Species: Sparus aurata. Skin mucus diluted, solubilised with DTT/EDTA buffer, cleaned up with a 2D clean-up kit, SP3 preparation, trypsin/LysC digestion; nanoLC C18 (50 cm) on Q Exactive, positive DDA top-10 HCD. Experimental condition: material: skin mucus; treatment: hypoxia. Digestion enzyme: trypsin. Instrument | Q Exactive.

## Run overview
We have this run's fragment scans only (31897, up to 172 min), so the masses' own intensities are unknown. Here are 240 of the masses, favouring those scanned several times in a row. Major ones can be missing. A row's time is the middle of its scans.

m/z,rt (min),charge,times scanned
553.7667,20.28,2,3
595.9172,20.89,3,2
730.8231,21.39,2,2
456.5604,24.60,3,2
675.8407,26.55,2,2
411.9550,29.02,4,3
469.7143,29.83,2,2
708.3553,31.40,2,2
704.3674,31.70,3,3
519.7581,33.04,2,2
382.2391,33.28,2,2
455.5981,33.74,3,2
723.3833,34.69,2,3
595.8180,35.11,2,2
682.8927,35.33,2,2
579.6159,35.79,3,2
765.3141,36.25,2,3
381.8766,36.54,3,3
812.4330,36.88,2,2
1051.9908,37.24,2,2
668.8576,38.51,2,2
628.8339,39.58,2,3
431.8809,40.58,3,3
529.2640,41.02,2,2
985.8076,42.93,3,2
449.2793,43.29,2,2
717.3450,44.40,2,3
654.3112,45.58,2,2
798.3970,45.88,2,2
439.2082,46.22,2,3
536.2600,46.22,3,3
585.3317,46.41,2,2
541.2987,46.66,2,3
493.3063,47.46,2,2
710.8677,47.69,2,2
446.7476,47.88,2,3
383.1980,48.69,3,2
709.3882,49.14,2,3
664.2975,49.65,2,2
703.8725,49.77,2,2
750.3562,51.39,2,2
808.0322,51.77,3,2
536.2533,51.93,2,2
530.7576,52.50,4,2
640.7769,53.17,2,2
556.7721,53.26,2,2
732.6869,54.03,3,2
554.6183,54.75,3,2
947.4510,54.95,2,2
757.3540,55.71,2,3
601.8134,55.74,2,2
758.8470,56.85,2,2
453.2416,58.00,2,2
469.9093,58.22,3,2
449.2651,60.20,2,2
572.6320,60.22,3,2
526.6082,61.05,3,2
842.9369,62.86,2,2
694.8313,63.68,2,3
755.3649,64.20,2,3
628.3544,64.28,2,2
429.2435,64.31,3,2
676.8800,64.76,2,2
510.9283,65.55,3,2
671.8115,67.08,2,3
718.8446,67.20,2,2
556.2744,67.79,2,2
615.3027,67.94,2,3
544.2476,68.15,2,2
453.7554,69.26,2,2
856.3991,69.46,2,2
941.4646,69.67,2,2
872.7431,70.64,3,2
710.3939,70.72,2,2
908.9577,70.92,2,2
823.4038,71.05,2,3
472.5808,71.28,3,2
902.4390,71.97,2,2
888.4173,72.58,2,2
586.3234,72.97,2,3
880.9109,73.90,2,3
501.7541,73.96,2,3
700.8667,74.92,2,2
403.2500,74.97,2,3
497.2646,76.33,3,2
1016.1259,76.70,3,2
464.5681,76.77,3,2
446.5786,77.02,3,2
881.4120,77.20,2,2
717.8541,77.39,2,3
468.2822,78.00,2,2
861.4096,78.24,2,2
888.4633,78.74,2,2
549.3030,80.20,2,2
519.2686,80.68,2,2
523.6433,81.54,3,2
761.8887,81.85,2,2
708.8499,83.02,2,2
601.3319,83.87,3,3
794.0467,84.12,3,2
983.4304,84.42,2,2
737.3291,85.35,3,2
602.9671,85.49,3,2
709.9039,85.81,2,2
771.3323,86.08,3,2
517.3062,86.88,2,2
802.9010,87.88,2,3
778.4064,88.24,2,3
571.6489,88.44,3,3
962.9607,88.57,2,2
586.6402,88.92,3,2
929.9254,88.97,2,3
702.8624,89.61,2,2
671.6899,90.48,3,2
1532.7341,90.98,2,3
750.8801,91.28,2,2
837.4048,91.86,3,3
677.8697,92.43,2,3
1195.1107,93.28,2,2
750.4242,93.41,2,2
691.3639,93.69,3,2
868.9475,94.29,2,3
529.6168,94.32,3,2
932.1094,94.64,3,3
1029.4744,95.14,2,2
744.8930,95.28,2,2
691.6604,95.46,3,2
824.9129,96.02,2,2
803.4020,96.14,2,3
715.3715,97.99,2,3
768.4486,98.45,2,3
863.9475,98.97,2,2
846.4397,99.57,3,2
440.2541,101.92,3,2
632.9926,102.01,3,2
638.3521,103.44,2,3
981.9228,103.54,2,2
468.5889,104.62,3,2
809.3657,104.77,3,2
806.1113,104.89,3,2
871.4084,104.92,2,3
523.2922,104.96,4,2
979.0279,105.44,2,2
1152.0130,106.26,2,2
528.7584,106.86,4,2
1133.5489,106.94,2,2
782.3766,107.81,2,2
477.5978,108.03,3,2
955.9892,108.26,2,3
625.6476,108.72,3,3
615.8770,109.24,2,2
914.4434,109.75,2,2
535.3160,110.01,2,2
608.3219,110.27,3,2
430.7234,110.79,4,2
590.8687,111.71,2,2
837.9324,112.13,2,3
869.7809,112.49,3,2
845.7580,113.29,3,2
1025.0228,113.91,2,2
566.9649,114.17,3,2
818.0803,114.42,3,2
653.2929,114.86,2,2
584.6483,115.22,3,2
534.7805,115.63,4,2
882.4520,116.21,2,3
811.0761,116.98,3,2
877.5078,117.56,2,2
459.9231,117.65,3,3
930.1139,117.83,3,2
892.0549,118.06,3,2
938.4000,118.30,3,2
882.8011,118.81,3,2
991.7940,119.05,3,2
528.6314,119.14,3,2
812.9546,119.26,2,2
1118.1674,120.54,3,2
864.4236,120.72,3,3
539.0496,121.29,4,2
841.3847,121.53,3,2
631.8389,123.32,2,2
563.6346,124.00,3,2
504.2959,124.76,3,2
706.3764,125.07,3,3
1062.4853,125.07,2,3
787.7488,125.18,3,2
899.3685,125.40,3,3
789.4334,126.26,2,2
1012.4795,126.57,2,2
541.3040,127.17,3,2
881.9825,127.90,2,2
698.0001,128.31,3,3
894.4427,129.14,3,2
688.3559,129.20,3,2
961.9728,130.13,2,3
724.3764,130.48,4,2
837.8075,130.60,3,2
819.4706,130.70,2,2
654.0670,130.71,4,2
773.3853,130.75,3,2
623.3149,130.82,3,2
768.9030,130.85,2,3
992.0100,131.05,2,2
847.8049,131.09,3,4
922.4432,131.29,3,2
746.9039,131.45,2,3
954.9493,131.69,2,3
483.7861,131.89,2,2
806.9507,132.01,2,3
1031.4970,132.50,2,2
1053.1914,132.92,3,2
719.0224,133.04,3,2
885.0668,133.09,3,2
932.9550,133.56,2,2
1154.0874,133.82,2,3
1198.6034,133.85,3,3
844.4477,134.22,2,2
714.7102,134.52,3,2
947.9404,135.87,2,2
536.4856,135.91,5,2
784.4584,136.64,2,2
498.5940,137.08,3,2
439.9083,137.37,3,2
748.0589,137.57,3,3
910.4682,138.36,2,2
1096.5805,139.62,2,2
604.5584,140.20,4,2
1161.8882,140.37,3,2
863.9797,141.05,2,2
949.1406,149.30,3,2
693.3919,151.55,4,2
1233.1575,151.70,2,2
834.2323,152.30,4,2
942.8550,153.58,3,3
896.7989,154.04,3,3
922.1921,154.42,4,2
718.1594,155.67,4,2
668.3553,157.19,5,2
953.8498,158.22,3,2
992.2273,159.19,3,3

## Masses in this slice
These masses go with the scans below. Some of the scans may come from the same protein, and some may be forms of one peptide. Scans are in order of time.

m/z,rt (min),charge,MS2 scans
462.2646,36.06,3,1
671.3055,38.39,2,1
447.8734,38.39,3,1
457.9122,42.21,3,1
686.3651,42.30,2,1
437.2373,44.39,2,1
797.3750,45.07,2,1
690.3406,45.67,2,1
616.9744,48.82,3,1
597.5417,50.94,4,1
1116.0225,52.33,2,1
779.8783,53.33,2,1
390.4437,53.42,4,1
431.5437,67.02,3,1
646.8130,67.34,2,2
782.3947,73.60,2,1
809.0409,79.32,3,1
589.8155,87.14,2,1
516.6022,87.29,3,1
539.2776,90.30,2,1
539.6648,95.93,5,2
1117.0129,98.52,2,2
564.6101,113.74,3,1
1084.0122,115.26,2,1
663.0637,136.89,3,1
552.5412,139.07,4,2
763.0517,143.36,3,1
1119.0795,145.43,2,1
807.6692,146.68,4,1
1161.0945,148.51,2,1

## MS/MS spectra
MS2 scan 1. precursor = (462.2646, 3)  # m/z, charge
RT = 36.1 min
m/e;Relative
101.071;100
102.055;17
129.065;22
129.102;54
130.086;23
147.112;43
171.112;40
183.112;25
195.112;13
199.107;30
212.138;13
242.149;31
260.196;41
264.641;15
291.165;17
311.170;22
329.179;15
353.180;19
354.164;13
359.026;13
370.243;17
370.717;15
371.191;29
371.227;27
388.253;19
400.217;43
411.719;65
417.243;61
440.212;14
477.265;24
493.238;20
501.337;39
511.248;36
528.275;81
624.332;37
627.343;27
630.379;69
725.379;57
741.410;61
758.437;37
Matched peaks: {"y1": 147.112, "y2": 260.196, "y3": 388.253, "y4": 501.337, "y5": 630.379, "y6": 758.437, "b3": 329.179, "b4": 400.217, "b5": 528.275, "b5^2+": 264.641, "b6": 627.343, "y1-H2O": 129.102, "y1-NH3": 130.086, "y3-H2O": 370.243, "y3-NH3": 371.227, "y6-NH3": 741.410, "y6-H2O^2+": 370.717, "b2-NH3": 183.112, "b3-H2O": 311.170, "b5-NH3": 511.248, "internal LQ": 242.149, "internal QEL-H2O": 353.180, "internal QEL": 371.191, "imm. Q": 101.071, "imm. E": 102.055}
Top hit: KAEAQVQELQLK
Estimated probability: 99%

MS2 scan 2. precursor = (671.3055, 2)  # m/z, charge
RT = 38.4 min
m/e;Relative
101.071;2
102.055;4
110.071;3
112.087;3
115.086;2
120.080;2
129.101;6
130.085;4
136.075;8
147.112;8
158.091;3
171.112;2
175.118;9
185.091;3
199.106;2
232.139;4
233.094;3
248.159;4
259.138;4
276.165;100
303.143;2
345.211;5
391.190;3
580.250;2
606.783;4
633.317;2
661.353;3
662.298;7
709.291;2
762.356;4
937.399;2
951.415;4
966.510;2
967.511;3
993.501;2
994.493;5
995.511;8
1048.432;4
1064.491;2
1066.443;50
Matched peaks: {"y1": 175.118, "y2": 276.165, "y3": 391.190, "y5": 633.317, "y6": 762.356, "y9^2+": 606.783, "b4": 580.250, "b5": 709.291, "b7": 951.415, "b8": 1066.443, "y1-NH3": 158.091, "y2-NH3": 259.138, "y8-NH3": 1064.491, "b8-H2O": 1048.432, "a1": 102.055, "a2": 233.094, "precursor-H2O^2+": 662.298, "imm. R-NH3": 112.087, "imm. Y": 136.075}
Top hit: EMYRELEDTR
Estimated probability: 99%

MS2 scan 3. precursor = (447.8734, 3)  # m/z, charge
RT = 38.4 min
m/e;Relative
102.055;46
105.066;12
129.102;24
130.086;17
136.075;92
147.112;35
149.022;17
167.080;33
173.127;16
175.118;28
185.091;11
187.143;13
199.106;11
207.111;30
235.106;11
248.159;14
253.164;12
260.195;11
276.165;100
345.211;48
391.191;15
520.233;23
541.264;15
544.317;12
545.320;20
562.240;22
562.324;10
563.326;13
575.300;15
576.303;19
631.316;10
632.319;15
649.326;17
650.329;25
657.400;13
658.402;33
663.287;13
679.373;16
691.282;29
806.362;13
Same neutral mass as scan 2, at another charge and at about the same time. Shared peaks include scan 2's y1, y2 and y3.
Matched peaks: {"y1": 175.118, "y2": 276.165, "y3": 391.191, "y4": 520.233, "y8^2+": 541.264, "b4-H2O": 562.240, "b5-H2O": 691.282, "a1": 102.055, "imm. Y": 136.075}
Top hit: EMYRELEDTR
Estimated probability: 99%

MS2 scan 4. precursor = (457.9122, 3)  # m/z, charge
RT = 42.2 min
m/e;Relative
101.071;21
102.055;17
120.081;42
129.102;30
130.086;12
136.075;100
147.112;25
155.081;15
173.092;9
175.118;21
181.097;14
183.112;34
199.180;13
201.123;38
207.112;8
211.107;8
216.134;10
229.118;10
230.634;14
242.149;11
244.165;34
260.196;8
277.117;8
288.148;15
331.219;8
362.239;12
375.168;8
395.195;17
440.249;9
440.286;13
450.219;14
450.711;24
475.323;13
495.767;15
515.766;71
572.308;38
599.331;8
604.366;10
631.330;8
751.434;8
Matched peaks: {"y1": 175.118, "y2": 331.219, "y3^2+": 230.634, "y4^2+": 288.148, "y6^2+": 395.195, "y8^2+": 515.766, "y9^2+": 572.308, "b2": 229.118, "y7-H2O^2+": 450.219, "y7-NH3^2+": 450.711, "b2-H2O": 211.107, "a1": 102.055, "a2": 201.123, "imm. Q": 101.071}
Top hit: EVILQVDDERR
Estimated probability: 99%
Apparently also in the isolation window: EAYQGAFEISKK (3+, m/z 457.57): y1 147.112, y3 362.239, y4 475.323, y5 604.366, y6 751.434

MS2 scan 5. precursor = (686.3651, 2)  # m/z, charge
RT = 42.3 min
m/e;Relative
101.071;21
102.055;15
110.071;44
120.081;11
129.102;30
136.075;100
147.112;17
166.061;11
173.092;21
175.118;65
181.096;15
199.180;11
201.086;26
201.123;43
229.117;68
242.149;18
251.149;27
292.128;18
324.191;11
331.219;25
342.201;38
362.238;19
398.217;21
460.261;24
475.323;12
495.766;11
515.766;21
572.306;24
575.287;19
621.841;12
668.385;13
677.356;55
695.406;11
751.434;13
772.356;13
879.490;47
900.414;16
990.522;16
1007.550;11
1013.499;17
The same neutral mass as scan 4, in a different charge state and at about the same time. Shared peaks include that scan's b2, y1, y2, y8^2+ and y9^2+.
Matched peaks: {"y1": 175.118, "y2": 331.219, "y3": 460.261, "y4": 575.287, "y8^2+": 515.766, "y9^2+": 572.306, "y10^2+": 621.841, "b2": 229.117, "b3": 342.201, "y6-NH3": 772.356, "y7-NH3": 900.414, "y8-NH3": 1013.499, "b3-H2O": 324.191, "a1": 102.055, "a2": 201.123, "precursor-H2O^2+": 677.356, "internal LQ": 242.149, "imm. Q": 101.071}
Top hit: EVILQVDDERR
Estimated probability: 99%

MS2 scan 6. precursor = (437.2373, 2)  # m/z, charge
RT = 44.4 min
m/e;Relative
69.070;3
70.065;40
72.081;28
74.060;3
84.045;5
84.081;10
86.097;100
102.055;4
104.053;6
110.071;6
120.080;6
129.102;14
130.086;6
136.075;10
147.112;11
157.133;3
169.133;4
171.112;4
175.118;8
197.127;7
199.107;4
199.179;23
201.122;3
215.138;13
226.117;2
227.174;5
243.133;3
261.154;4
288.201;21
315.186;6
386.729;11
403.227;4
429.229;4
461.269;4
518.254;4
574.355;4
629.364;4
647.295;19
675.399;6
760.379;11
Matched peaks: {"y1": 175.118, "y2": 288.201, "y3": 403.227, "y4": 518.254, "y5": 647.295, "y6": 760.379, "b2": 227.174, "a2": 199.179, "internal LE-CO": 215.138, "internal LE": 243.133, "imm. E-H2O": 84.045, "imm. L/I": 86.097, "imm. E": 102.055}
Top hit: ILEDDLR
Estimated probability: 95%

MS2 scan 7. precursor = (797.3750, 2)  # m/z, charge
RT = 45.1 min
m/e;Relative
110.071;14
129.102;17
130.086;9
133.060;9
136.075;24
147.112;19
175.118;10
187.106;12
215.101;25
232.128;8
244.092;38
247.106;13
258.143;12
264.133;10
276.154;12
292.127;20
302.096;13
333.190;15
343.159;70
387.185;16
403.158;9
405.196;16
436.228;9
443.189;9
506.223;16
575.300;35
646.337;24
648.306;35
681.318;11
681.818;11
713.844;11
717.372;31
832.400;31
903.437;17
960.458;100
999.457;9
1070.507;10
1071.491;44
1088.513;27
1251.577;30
Matched peaks: {"y1": 147.112, "y2": 276.154, "y3": 405.196, "y5": 575.300, "y6": 646.337, "y7": 717.372, "y8": 832.400, "y9": 903.437, "y10": 960.458, "y11": 1088.513, "y12": 1251.577, "b2": 215.101, "b3": 343.159, "b4": 506.223, "y1-H2O": 129.102, "y1-NH3": 130.086, "y2-H2O": 258.143, "y3-H2O": 387.185, "y11-H2O": 1070.507, "y11-NH3": 1071.491, "y13-H2O^2+": 681.318, "a2": 187.106, "internal DQ": 244.092, "internal QY-CO": 264.133, "internal QY": 292.127, "imm. Y": 136.075, "y13-H2O^2+ iso1": 681.818}
Top hit: VDQYQGADAAGLEEK
Estimated probability: 99%

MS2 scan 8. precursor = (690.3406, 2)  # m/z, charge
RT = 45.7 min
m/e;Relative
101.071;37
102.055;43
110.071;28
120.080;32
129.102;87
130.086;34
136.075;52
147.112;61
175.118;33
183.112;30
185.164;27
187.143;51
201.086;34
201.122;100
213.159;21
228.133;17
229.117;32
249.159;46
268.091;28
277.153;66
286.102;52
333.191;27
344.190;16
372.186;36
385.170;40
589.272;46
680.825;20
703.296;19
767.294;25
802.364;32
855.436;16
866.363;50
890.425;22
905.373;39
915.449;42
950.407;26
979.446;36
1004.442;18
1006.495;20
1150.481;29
Matched peaks: {"y1": 147.112, "y5": 589.272, "y9": 905.373, "y10": 1004.442, "b2": 277.153, "y1-H2O": 129.102, "y1-NH3": 130.086, "a2": 249.159, "imm. Q": 101.071, "imm. Y": 136.075}
Top hit: LYVVGGSDPC(+57.02)GQK
Estimated probability: 90%

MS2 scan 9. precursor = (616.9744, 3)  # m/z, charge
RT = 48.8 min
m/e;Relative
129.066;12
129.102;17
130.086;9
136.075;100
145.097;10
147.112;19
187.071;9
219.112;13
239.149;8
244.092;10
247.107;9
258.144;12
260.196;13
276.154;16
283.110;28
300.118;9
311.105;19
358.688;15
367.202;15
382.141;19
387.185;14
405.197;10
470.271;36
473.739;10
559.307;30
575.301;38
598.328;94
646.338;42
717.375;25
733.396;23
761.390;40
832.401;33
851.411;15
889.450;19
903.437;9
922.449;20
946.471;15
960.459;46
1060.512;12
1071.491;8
Compared with scan 7, the neutral mass is about 255.17 Da heavier. Recurring here: scan 7's y2, y3, y5, y6, y7, y8, y9 and y10. Moved by the same mass: scan 7's b2 to 470.271 (b4 here), b3 to 598.328 (b5 here), b4 to 761.390 (b6 here).
Matched peaks: {"y1": 147.112, "y2": 276.154, "y3": 405.197, "y5": 575.301, "y6": 646.338, "y7": 717.375, "y8": 832.401, "y9": 903.437, "y10": 960.459, "b4": 470.271, "b5": 598.328, "b6": 761.390, "b7": 889.450, "b8": 946.471, "b8^2+": 473.739, "y1-H2O": 129.102, "y1-NH3": 130.086, "y2-H2O": 258.144, "y3-H2O": 387.185, "y11-NH3": 1071.491, "b2-NH3": 239.149, "a6": 733.396, "internal GA": 129.066, "internal AD": 187.071, "internal DQ": 244.092, "imm. Y": 136.075}
Top hit: VRVDQYQGADAAGLEEK
Estimated probability: 99%
Apparently also in the isolation window: M(+15.99)YAYEPSDIK (2+, m/z 616.78): y2 260.196, b2 311.105, b3 382.141, y5 559.307, y7 851.411, y8 922.449

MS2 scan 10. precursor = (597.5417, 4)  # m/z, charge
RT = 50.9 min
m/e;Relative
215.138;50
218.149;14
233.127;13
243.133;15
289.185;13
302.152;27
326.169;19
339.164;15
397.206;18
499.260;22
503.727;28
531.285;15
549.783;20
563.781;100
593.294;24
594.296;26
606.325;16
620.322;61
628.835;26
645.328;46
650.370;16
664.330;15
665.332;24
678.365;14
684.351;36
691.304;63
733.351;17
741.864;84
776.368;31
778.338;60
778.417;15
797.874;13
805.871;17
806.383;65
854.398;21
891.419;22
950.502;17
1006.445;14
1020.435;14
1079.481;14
Matched peaks: {"y2": 218.149, "y3": 289.185, "y5": 531.285, "y6": 645.328, "y7": 776.368, "y9": 1020.435, "b8^2+": 499.260, "b9^2+": 563.781, "b10^2+": 620.322, "b11^2+": 684.351, "b12^2+": 741.864, "b13^2+": 806.383, "b12-NH3^2+": 733.351, "b13-NH3^2+": 797.874, "internal LE-CO": 215.138, "internal LE": 243.133}
Top hit: RQAQLERDELQDEMNNQAAK
Estimated probability: 99%

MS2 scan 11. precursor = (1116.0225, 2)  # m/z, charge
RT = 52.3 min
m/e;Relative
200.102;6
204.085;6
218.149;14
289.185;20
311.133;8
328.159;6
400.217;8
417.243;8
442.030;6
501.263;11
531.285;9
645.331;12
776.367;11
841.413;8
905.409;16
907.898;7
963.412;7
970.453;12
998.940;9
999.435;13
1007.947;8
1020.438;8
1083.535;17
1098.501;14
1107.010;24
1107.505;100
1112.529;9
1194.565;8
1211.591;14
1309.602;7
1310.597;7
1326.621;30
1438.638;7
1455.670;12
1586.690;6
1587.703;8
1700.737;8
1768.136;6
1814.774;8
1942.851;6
Against scan 10, the neutral mass is about 156.11 Da lighter. The peaks in common include scan 10's y2, y3, y5, y6, y7 and y9.
Matched peaks: {"y2": 218.149, "y3": 289.185, "y4": 417.243, "y5": 531.285, "y6": 645.331, "y7": 776.367, "y8": 905.409, "y9": 1020.438, "b2": 200.102, "b3": 328.159, "b7": 841.413, "b8": 970.453, "b9": 1083.535, "b10": 1211.591, "b11": 1326.621, "b12": 1455.670, "b13": 1586.690, "b14": 1700.737, "b15": 1814.774, "b15^2+": 907.898, "b16": 1942.851, "y4-NH3": 400.217, "y17-NH3^2+": 1007.947, "b3-NH3": 311.133, "b10-NH3": 1194.565, "b11-NH3": 1309.602, "b12-NH3": 1438.638, "b16-NH3^2+": 963.412, "b17-NH3^2+": 998.940, "precursor-H2O^2+": 1107.010, "precursor-NH3^2+": 1107.505, "b17-NH3^2+ iso1": 999.435, "b11-NH3 iso1": 1310.597, "b13 iso1": 1587.703}
Top hit: QAQLERDELQDEMNNQAAK
Estimated probability: 98%

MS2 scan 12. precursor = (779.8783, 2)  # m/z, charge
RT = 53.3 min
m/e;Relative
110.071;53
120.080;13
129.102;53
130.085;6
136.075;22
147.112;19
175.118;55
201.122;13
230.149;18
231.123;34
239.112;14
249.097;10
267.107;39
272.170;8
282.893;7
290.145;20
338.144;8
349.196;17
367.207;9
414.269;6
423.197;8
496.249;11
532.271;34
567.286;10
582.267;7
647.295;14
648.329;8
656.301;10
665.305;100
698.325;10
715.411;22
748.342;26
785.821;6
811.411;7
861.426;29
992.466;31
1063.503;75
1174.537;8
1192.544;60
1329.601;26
Matched peaks: {"y1": 175.118, "y2": 290.145, "y4": 532.271, "y5": 647.295, "y6": 748.342, "y7": 861.426, "y8": 992.466, "y9": 1063.503, "y10": 1192.544, "y11": 1329.601, "y11^2+": 665.305, "b2": 230.149, "b3": 367.207, "b4": 496.249, "b5": 567.286, "b6": 698.325, "b7": 811.411, "y10-H2O": 1174.537, "y11-H2O^2+": 656.301, "b3-H2O": 349.196, "internal HE-CO": 239.112, "internal HE-H2O": 249.097, "internal HE": 267.107, "internal HEA": 338.144, "imm. H": 110.071}
Top hit: TKHEAMITDLEDR
Estimated probability: 99%

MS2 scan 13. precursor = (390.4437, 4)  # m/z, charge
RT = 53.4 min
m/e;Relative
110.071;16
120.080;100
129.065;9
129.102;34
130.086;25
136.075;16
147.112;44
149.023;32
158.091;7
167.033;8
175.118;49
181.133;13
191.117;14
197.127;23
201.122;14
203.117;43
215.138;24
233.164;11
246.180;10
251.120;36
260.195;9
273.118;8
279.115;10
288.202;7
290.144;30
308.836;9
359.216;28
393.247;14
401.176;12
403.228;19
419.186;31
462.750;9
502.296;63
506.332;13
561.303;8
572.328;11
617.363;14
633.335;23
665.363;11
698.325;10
The same neutral mass as scan 12, at another charge and at about the same time. The peaks in common include that scan's b6, y1 and y2.
Matched peaks: {"y1": 175.118, "y2": 290.144, "y3": 419.186, "b6": 698.325, "y1-NH3": 158.091, "y2-NH3": 273.118, "y3-H2O": 401.176, "imm. H": 110.071}
Top hit: TKHEAMITDLEDR
Estimated probability: 90%

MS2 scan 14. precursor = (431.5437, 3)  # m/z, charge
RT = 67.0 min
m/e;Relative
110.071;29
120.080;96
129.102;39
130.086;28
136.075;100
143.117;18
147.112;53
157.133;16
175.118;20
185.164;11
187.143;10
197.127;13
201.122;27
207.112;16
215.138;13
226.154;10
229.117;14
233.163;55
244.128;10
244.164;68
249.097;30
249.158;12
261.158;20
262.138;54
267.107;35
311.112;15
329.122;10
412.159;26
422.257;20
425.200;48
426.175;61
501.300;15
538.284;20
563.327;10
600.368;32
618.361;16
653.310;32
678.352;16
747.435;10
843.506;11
Matched peaks: {"y1": 147.112, "y2": 262.138, "y3": 425.200, "y4": 538.284, "y5": 653.310, "b2": 267.107, "y1-H2O": 129.102, "y1-NH3": 130.086, "y2-H2O": 244.128, "b2-H2O": 249.097, "b3-H2O": 412.159, "internal LD-CO": 201.122, "internal LD": 229.117, "imm. H": 110.071, "imm. Y": 136.075}
Top hit: EHYPLDLYDK
Estimated probability: 99%

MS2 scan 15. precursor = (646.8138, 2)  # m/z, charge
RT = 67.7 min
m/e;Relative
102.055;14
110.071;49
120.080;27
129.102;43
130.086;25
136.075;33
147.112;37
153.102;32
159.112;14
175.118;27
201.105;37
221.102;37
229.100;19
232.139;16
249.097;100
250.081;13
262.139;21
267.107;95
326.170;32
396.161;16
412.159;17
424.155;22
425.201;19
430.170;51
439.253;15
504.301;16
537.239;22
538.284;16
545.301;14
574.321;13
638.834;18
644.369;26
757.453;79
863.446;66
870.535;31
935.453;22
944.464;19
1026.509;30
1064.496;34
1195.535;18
Same neutral mass as scan 14, in a different charge state. Recurring here: that scan's b2, y1, y2, y3 and y4.
Matched peaks: {"y1": 147.112, "y2": 262.139, "y3": 425.201, "y4": 538.284, "y7": 863.446, "y8": 1026.509, "b2": 267.107, "b3": 430.170, "y1-H2O": 129.102, "y1-NH3": 130.086, "b2-H2O": 249.097, "b3-H2O": 412.159, "a1": 102.055, "internal PLD": 326.170, "internal PLDL": 439.253, "imm. H": 110.071, "imm. Y": 136.075}
Top hit: EHYPLDLYDK
Estimated probability: 99%

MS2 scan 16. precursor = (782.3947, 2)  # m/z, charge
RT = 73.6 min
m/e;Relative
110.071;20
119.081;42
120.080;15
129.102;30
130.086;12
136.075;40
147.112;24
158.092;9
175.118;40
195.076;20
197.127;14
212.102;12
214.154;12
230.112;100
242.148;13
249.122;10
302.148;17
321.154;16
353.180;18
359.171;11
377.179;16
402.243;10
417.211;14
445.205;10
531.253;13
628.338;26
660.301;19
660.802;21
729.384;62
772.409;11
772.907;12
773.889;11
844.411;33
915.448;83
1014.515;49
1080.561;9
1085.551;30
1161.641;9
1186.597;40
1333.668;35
Matched peaks: {"y1": 175.118, "y3": 402.243, "y5": 628.338, "y6": 729.384, "y7": 844.411, "y8": 915.448, "y9": 1014.515, "y10": 1085.551, "y11": 1186.597, "y12": 1333.668, "b2": 230.112, "b3": 377.179, "y1-NH3": 158.092, "b2-H2O": 212.102, "b3-H2O": 359.171, "b5-H2O": 531.253, "internal AVA": 242.148, "internal FT": 249.122, "imm. F": 120.080}
Top hit: TQFTAVADTPENLR isolated at M+1
Estimated probability: 90%

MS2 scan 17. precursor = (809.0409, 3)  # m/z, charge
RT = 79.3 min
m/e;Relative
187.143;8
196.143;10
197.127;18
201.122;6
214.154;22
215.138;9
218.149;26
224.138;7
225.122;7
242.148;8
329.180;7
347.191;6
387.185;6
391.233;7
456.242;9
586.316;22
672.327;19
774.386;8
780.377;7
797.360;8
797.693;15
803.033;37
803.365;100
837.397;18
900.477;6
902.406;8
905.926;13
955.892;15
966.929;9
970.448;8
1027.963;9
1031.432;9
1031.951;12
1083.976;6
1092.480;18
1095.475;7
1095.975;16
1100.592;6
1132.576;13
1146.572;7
Matched peaks: {"y2": 218.149, "y3": 347.191, "y13^2+": 780.377, "y14^2+": 837.397, "y15^2+": 905.926, "y16^2+": 970.448, "y17^2+": 1027.963, "y18^2+": 1092.480, "b2": 242.148, "y2-NH3": 201.122, "y3-H2O": 329.180, "y18-NH3^2+": 1083.976, "b2-H2O": 224.138, "b2-NH3": 225.122, "b15-NH3^2+": 902.406, "b16-NH3^2+": 966.929, "b18-H2O^2+": 1095.475, "b18-NH3^2+": 1095.975, "a2": 214.154, "precursor-H2O^3+": 803.033, "precursor-NH3^3+": 803.365}
Top hit: QLEDEHNGLREQLEEEEEAK
Estimated probability: 90%

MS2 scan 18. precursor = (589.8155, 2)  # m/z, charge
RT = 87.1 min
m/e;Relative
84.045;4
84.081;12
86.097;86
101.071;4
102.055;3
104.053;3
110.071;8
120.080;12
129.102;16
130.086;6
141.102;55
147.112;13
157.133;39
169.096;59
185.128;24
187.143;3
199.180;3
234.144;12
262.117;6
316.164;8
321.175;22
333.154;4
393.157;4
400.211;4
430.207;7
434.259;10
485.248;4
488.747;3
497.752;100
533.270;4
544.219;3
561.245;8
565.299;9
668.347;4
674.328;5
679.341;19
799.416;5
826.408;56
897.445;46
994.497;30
Matched peaks: {"y1": 147.112, "y2": 234.144, "y3": 321.175, "y4": 434.259, "y5": 565.299, "y6": 679.341, "y7": 826.408, "y8": 897.445, "y9": 994.497, "y9^2+": 497.752, "y10^2+": 533.270, "b2": 185.128, "y1-H2O": 129.102, "y1-NH3": 130.086, "y9-H2O^2+": 488.747, "a2": 157.133, "internal AP-CO": 141.102, "internal AP": 169.096, "internal FN": 262.117, "internal PAF": 316.164, "internal AFN": 333.154, "internal FNM": 393.157, "internal PAFN": 430.207, "internal PAFNM": 561.245, "internal PAFNML": 674.328, "imm. K-NH3": 84.081, "imm. L/I": 86.097, "imm. M": 104.053, "imm. F": 120.080}
Top hit: IAPAFNMLSSK
Estimated probability: 99%

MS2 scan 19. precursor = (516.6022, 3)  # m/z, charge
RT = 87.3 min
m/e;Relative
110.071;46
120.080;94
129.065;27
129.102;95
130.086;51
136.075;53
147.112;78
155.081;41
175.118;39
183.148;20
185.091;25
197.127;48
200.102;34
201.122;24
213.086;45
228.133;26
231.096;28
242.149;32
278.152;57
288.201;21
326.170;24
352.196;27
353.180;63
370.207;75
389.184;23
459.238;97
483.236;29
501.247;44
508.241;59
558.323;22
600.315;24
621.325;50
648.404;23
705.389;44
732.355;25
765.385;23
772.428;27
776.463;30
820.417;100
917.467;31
Matched peaks: {"y1": 147.112, "y2": 278.152, "y4": 508.241, "y5": 621.325, "y7": 820.417, "b2": 242.149, "b3": 370.207, "b4": 501.247, "b5": 600.315, "y1-H2O": 129.102, "y1-NH3": 130.086, "y3-H2O": 389.184, "y6-NH3": 732.355, "b3-H2O": 352.196, "b3-NH3": 353.180, "b4-H2O": 483.236, "internal QA": 200.102, "internal TE-H2O": 213.086, "internal VQ": 228.133, "internal TE": 231.096}
Top hit: QLQMVQAQLTEMK
Estimated probability: 99%

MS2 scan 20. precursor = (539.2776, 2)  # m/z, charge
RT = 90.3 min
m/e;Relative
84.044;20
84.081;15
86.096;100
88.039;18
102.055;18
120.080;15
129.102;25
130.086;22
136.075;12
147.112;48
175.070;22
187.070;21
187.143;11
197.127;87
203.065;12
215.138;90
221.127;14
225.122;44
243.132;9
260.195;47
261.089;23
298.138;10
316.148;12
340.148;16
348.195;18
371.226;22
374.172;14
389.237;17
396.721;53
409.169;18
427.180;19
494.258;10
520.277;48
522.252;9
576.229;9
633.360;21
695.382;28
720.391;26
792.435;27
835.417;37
Matched peaks: {"y1": 147.112, "y2": 260.195, "y3": 389.237, "y4": 520.277, "y5": 633.360, "y6": 720.391, "y7": 835.417, "b2": 243.132, "y1-H2O": 129.102, "y1-NH3": 130.086, "y3-H2O": 371.226, "b2-H2O": 225.122, "b3-H2O": 340.148, "b4-H2O": 427.180, "a1": 102.055, "a2": 215.138, "internal DS-CO": 175.070, "internal DS": 203.065, "internal ME": 261.089, "internal LDS-H2O": 298.138, "internal LDS": 316.148, "internal LME": 374.172, "imm. E-H2O": 84.044, "imm. K-NH3": 84.081, "imm. L/I": 86.096, "imm. D": 88.039}
Top hit: ELDSLMEIK
Estimated probability: 99%

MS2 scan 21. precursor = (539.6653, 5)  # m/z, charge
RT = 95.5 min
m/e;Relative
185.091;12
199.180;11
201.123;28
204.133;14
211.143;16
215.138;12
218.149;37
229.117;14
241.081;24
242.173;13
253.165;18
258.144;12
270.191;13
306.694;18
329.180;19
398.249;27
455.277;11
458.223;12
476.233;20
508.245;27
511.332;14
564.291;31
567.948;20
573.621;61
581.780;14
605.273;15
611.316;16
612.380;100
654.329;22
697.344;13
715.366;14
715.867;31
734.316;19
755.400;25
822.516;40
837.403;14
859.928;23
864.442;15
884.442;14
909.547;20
Against scan 17, the neutral mass is about 269.19 Da heavier. The peaks in common include scan 17's y2 and y14^2+. Shifted by that mass: scan 17's b2 to 511.332 (b4 here).
Matched peaks: {"y2": 218.149, "y4": 476.233, "y5": 605.273, "y6": 734.316, "y14^2+": 837.403, "b2": 270.191, "b3": 398.249, "b4": 511.332, "b6": 755.400, "b7": 884.442, "b14^2+": 859.928, "b14^3+": 573.621, "b15^3+": 611.316, "b16^3+": 654.329, "b17^3+": 697.344, "y2-NH3": 201.123, "y3-H2O": 329.180, "y4-H2O": 458.223, "b2-NH3": 253.165}
Top hit: LRQLEDEHNGLREQLEEEEEAK
Estimated probability: 99%

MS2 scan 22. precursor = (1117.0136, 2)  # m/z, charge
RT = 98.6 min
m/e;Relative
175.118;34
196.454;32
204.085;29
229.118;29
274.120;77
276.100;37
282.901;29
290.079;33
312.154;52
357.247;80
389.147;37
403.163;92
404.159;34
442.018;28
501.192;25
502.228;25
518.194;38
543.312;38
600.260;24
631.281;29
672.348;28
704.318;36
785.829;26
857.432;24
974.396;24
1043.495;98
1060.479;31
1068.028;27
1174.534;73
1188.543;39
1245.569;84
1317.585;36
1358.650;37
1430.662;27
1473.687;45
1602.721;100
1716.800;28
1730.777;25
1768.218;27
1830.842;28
Matched peaks: {"y1": 175.118, "y6": 704.318, "y9": 1060.479, "y10": 1188.543, "y11": 1317.585, "y12": 1430.662, "y14": 1602.721, "y18^2+": 1043.495, "b2": 276.100, "b3": 404.159, "b4": 518.194, "b5": 631.281}
Top hit: M(+15.99)QQNIGDLEQQLDEEEAAR
Estimated probability: 90%
Apparently also in the isolation window: LC(+57.02)EVEQDLAMGENAEGEPLK (2+, m/z 1116.51): b2 274.120, y3 357.247, b3 403.163, b4 502.228, y5 543.312, y6 672.348, y8 857.432, y11 1174.534, y12 1245.569, y13 1358.650, y14 1473.687, y16 1730.777

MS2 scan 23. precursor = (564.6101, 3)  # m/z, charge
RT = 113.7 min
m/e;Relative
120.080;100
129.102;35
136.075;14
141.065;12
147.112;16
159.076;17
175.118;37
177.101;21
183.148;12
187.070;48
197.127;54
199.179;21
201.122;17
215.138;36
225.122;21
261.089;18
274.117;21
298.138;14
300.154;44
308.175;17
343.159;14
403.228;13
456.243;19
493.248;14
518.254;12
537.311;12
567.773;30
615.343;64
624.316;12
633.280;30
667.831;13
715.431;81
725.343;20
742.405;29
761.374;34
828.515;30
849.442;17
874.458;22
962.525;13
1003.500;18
Compared with scan 20, the neutral mass is about 614.27 Da heavier. Moved by the same mass: scan 20's y1 to 761.374 (y6 here), y2 to 874.458 (y7 here), y3 to 1003.500 (y8 here).
Matched peaks: {"y1": 175.118, "y3": 403.228, "y4": 518.254, "y5": 633.280, "y6": 761.374, "y7": 874.458, "y8": 1003.500, "y9^2+": 567.773, "y10^2+": 624.316, "y11^2+": 667.831, "y12^2+": 725.343, "y8-H2O^2+": 493.248, "b2-H2O": 225.122, "a2": 215.138}
Top hit: ELDSLMEIKDDLDR
Estimated probability: 99%

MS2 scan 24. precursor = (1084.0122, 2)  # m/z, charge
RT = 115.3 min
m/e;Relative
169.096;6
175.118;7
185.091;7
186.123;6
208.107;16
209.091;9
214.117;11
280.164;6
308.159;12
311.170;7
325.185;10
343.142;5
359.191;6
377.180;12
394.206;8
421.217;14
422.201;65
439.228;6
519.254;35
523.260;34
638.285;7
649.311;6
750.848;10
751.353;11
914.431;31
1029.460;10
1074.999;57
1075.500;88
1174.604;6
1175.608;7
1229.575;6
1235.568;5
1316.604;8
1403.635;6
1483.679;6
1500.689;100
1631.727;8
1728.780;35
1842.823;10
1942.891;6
Matched peaks: {"y1": 175.118, "y4": 523.260, "y5": 638.285, "y7": 914.431, "y8": 1029.460, "y10": 1229.575, "y11": 1316.604, "y12": 1403.635, "y13": 1500.689, "y13^2+": 750.848, "y14": 1631.727, "y15": 1728.780, "y16": 1842.823, "b3": 325.185, "b4": 439.228, "b2-H2O": 208.107, "b2-NH3": 209.091, "b3-NH3": 308.159, "b4-H2O": 421.217, "b4-NH3": 422.201, "b5-NH3": 519.254, "b6-H2O": 649.311, "b12-H2O": 1235.568, "precursor-H2O^2+": 1074.999, "precursor-NH3^2+": 1075.500, "internal PS": 185.091, "internal VN-CO": 186.123, "internal VN": 214.117, "internal PVN": 311.170, "internal NPM": 343.142, "y13^2+ iso1": 751.353}
Top hit: QPVNPMPSSSLDYLDNAYR
Estimated probability: 99%

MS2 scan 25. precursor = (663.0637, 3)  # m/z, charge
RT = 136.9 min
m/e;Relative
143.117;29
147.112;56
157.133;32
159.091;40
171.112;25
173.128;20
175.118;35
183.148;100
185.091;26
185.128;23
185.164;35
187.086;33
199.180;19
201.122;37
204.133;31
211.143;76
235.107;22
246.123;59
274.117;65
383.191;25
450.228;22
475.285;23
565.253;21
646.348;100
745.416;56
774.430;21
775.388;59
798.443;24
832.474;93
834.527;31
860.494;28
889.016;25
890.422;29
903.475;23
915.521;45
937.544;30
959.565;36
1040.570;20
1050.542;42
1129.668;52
Matched peaks: {"y1": 147.112, "y2": 204.133, "y7": 646.348, "y8": 745.416, "y10": 915.521, "y17^2+": 832.474, "y18^2+": 889.016, "y19^2+": 937.544, "b2": 211.143, "b8": 860.494, "b9": 959.565, "b11": 1129.668, "a2": 183.148, "internal LG-CO": 143.117, "internal LG": 171.112, "internal PGEV": 383.191}
Top hit: LPIPRPGEVLGLVGTNGIGK
Estimated probability: 98%
Apparently also in the isolation window: AIAELGIYPAVDPLDSTSR (3+, m/z 663.35): y1 175.118, b2 185.128, y4 450.228, y5 565.253, y7 775.388, y8 890.422

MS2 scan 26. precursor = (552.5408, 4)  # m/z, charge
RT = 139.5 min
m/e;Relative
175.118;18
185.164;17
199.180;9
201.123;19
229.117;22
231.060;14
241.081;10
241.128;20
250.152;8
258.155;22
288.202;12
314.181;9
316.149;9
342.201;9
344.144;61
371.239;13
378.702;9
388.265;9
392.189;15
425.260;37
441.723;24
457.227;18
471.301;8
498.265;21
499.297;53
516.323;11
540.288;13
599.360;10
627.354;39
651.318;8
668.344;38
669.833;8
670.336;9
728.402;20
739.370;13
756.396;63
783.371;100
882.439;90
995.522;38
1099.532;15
Matched peaks: {"y1": 175.118, "y2": 288.202, "y3": 425.260, "y4": 540.288, "y5": 668.344, "y6": 783.371, "y6^2+": 392.189, "y7": 882.439, "y7^2+": 441.723, "y8": 995.522, "y8^2+": 498.265, "y11^2+": 669.833, "b2": 258.155, "b3": 371.239, "b4": 499.297, "b4^2+": 250.152, "b5": 627.354, "b5^2+": 314.181, "b6": 756.396, "b6^2+": 378.702, "b9": 1099.532, "y5-NH3": 651.318, "b2-NH3": 241.128, "b6-NH3": 739.370, "a4": 471.301, "a5": 599.360, "a6": 728.402, "internal LD-CO": 201.123, "internal LD": 229.117, "internal DD": 231.060, "internal DLL": 342.201, "internal LDD": 344.144, "internal LDDL": 457.227, "y11^2+ iso1": 670.336}
Top hit: TRLQQELDDLLVDQDHLR
Estimated probability: 99%

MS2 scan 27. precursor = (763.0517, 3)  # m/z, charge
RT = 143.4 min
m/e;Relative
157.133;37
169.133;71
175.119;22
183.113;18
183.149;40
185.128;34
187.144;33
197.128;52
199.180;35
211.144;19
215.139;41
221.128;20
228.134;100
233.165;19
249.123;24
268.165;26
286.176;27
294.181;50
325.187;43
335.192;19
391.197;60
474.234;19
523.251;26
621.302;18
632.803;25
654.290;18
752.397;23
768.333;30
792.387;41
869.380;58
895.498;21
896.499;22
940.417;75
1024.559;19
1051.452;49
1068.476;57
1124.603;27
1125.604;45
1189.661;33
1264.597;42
Matched peaks: {"y2": 294.181, "y4": 523.251, "y5": 654.290, "y6": 768.333, "y7": 869.380, "y8": 940.417, "y9": 1068.476, "y11": 1264.597, "y11^2+": 632.803, "b2": 228.134, "b3": 391.197, "b6": 752.397, "y9-NH3": 1051.452, "internal PV-CO": 169.133, "internal LT-CO": 187.144, "internal PV": 197.128, "internal LT": 215.139, "internal TF-CO": 221.128, "internal TF": 249.123, "internal PVQ": 325.187}
Top hit: INYLTFIGTPVQATNMNDFK
Estimated probability: 99%

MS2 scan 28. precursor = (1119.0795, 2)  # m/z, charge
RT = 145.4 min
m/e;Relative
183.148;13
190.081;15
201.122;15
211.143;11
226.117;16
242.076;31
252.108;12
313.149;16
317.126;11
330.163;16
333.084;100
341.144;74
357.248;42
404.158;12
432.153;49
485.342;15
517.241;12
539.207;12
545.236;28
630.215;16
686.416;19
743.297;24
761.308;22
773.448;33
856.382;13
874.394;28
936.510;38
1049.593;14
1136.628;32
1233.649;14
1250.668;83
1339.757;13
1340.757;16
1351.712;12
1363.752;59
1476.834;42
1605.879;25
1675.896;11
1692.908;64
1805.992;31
Matched peaks: {"y3": 357.248, "y4": 485.342, "y6": 686.416, "y7": 773.448, "y8": 936.510, "y9": 1049.593, "y10": 1136.628, "y11": 1250.668, "y12": 1363.752, "y13": 1476.834, "y14": 1605.879, "y15": 1692.908, "y16": 1805.992, "b3": 333.084, "b4": 432.153, "b5": 545.236, "b7": 761.308, "b8": 874.394, "y11-NH3": 1233.649, "y15-NH3": 1675.896, "b7-H2O": 743.297, "b8-H2O": 856.382, "a4": 404.158, "a5": 517.241, "internal PI-CO": 183.148, "internal LS": 201.122, "internal PI": 211.143, "internal GC(+57.02)V": 317.126, "internal LSE": 330.163}
Top hit: DGC(+57.02)VLSELINSLYSSNKPIK
Estimated probability: 99%

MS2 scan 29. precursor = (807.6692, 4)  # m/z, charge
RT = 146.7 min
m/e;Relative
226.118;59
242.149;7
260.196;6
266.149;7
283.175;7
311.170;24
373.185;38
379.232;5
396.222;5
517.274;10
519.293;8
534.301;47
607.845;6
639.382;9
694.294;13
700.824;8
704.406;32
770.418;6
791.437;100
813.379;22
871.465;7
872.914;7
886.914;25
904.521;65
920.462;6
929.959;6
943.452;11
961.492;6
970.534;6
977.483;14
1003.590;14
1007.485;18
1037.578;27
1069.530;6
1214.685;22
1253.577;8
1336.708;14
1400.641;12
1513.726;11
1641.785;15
Matched peaks: {"y4": 534.301, "y6": 704.406, "y7": 791.437, "y7^2+": 396.222, "y8": 904.521, "y9": 1003.590, "y11": 1214.685, "y11^2+": 607.845, "b2": 226.118, "b3": 373.185, "b15^2+": 813.379, "b16^2+": 886.914, "b17^2+": 943.452, "b18^2+": 1007.485, "y4-NH3": 517.274, "internal IQ": 242.149, "internal PNV": 311.170}
Top hit: PQFPGASAEFVDHLEFIQPNVISGIPVYR
Estimated probability: 90%

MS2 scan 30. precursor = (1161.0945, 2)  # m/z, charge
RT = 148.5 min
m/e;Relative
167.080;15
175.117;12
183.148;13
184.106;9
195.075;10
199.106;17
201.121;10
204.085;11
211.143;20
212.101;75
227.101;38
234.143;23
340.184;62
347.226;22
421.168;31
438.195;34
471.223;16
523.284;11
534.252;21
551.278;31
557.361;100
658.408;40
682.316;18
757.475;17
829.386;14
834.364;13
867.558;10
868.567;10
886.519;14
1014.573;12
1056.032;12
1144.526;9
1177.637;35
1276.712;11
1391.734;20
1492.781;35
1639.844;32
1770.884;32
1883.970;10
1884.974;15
Matched peaks: {"y2": 234.143, "y3": 347.226, "y5": 557.361, "y6": 658.408, "y7": 757.475, "y8": 886.519, "y9": 1014.573, "y10": 1177.637, "y11": 1276.712, "y12": 1391.734, "y13": 1492.781, "y14": 1639.844, "y15": 1770.884, "y16": 1883.970, "b2": 212.101, "b4": 438.195, "b5": 551.278, "b6": 682.316, "b7": 829.386, "b10": 1144.526, "b2-NH3": 195.075, "b4-NH3": 421.168, "b5-NH3": 534.252, "a2": 184.106, "a5": 523.284, "internal PL-CO": 183.148, "internal TP": 199.106, "internal VT": 201.121, "internal PL": 211.143, "internal PE": 227.101, "internal PEL": 340.184, "internal PELM": 471.223, "y16 iso1": 1884.974}
Top hit: PNPELMFTDVYQEVTPLLSK
Estimated probability: 99%

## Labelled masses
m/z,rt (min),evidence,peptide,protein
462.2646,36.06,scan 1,KAEAQVQELQLK,MYH9
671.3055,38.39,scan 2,EMYRELEDTR,MYH9
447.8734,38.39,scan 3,EMYRELEDTR,MYH9
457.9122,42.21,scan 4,EVILQVDDERR,MYH9
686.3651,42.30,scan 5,EVILQVDDERR,MYH9
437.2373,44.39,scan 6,ILEDDLR,ABCE1
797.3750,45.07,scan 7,VDQYQGADAAGLEEK,TXNL1
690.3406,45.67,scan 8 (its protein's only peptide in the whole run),LYVVGGSDPC(+57.02)GQK,IVNS1ABP (rests on one peptide)
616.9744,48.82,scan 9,VRVDQYQGADAAGLEEK,TXNL1
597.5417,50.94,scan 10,RQAQLERDELQDEMNNQAAK,MYH9
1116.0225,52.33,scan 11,QAQLERDELQDEMNNQAAK,MYH9
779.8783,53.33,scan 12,TKHEAMITDLEDR,MYH9
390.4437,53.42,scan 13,TKHEAMITDLEDR,MYH9
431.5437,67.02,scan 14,EHYPLDLYDK,BCKDHA
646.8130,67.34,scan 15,EHYPLDLYDK,BCKDHA
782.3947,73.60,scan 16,TQFTAVADTPENLR isolated at M+1,LASP1
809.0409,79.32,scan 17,QLEDEHNGLREQLEEEEEAK,MYH9
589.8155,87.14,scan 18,IAPAFNMLSSK,TXNL1
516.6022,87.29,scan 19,QLQMVQAQLTEMK,MYH9
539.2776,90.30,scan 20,ELDSLMEIK,MYH9
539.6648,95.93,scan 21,LRQLEDEHNGLREQLEEEEEAK,MYH9
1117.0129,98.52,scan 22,M(+15.99)QQNIGDLEQQLDEEEAAR,MYH9
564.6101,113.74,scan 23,ELDSLMEIKDDLDR,MYH9
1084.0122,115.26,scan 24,QPVNPMPSSSLDYLDNAYR,gnsb
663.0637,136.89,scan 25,LPIPRPGEVLGLVGTNGIGK,ABCE1
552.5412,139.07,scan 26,TRLQQELDDLLVDQDHLR,MYH9
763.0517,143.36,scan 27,INYLTFIGTPVQATNMNDFK,TXNL1
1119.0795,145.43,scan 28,DGC(+57.02)VLSELINSLYSSNKPIK,TAGLN
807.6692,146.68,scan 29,PQFPGASAEFVDHLEFIQPNVISGIPVYR,BCKDHA
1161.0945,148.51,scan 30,PNPELMFTDVYQEVTPLLSK,BCKDHA

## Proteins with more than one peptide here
- Scans 1, 2, 3, 4, 5, 10, 11, 12, 13, 17, 19, 20, 21, 22, 23 and 26: 13 peptides of Myosin-9 (MYH9, A0A671YF98). These scans cover residues 950-968, 1032-1044, 1253-1264, 1335-1356, 1362-1374, 1420-1437, 1488-1501, 1653-1662, 1701-1720 and 1850-1860 of its 1961 residues.
- Scans 6 and 25: 2 peptides of ATP-binding cassette sub-family E member 1 (ABCE1, A0A671TQV9). These scans cover residues 170-189 and 232-238 of its 672 residues.
- Scans 7, 9, 18 and 27: 4 peptides of Thioredoxin-like 1 (TXNL1, A0A671V7N9). These scans cover residues 40-50, 86-102 and 260-279 of its 337 residues.
- Scans 14, 15, 29 and 30: 3 peptides of 2-oxoisovalerate dehydrogenase subunit alpha (BCKDHA, A0A671XLX9). These scans cover residues 53-81, 404-423 and 437-446 of its 446 residues.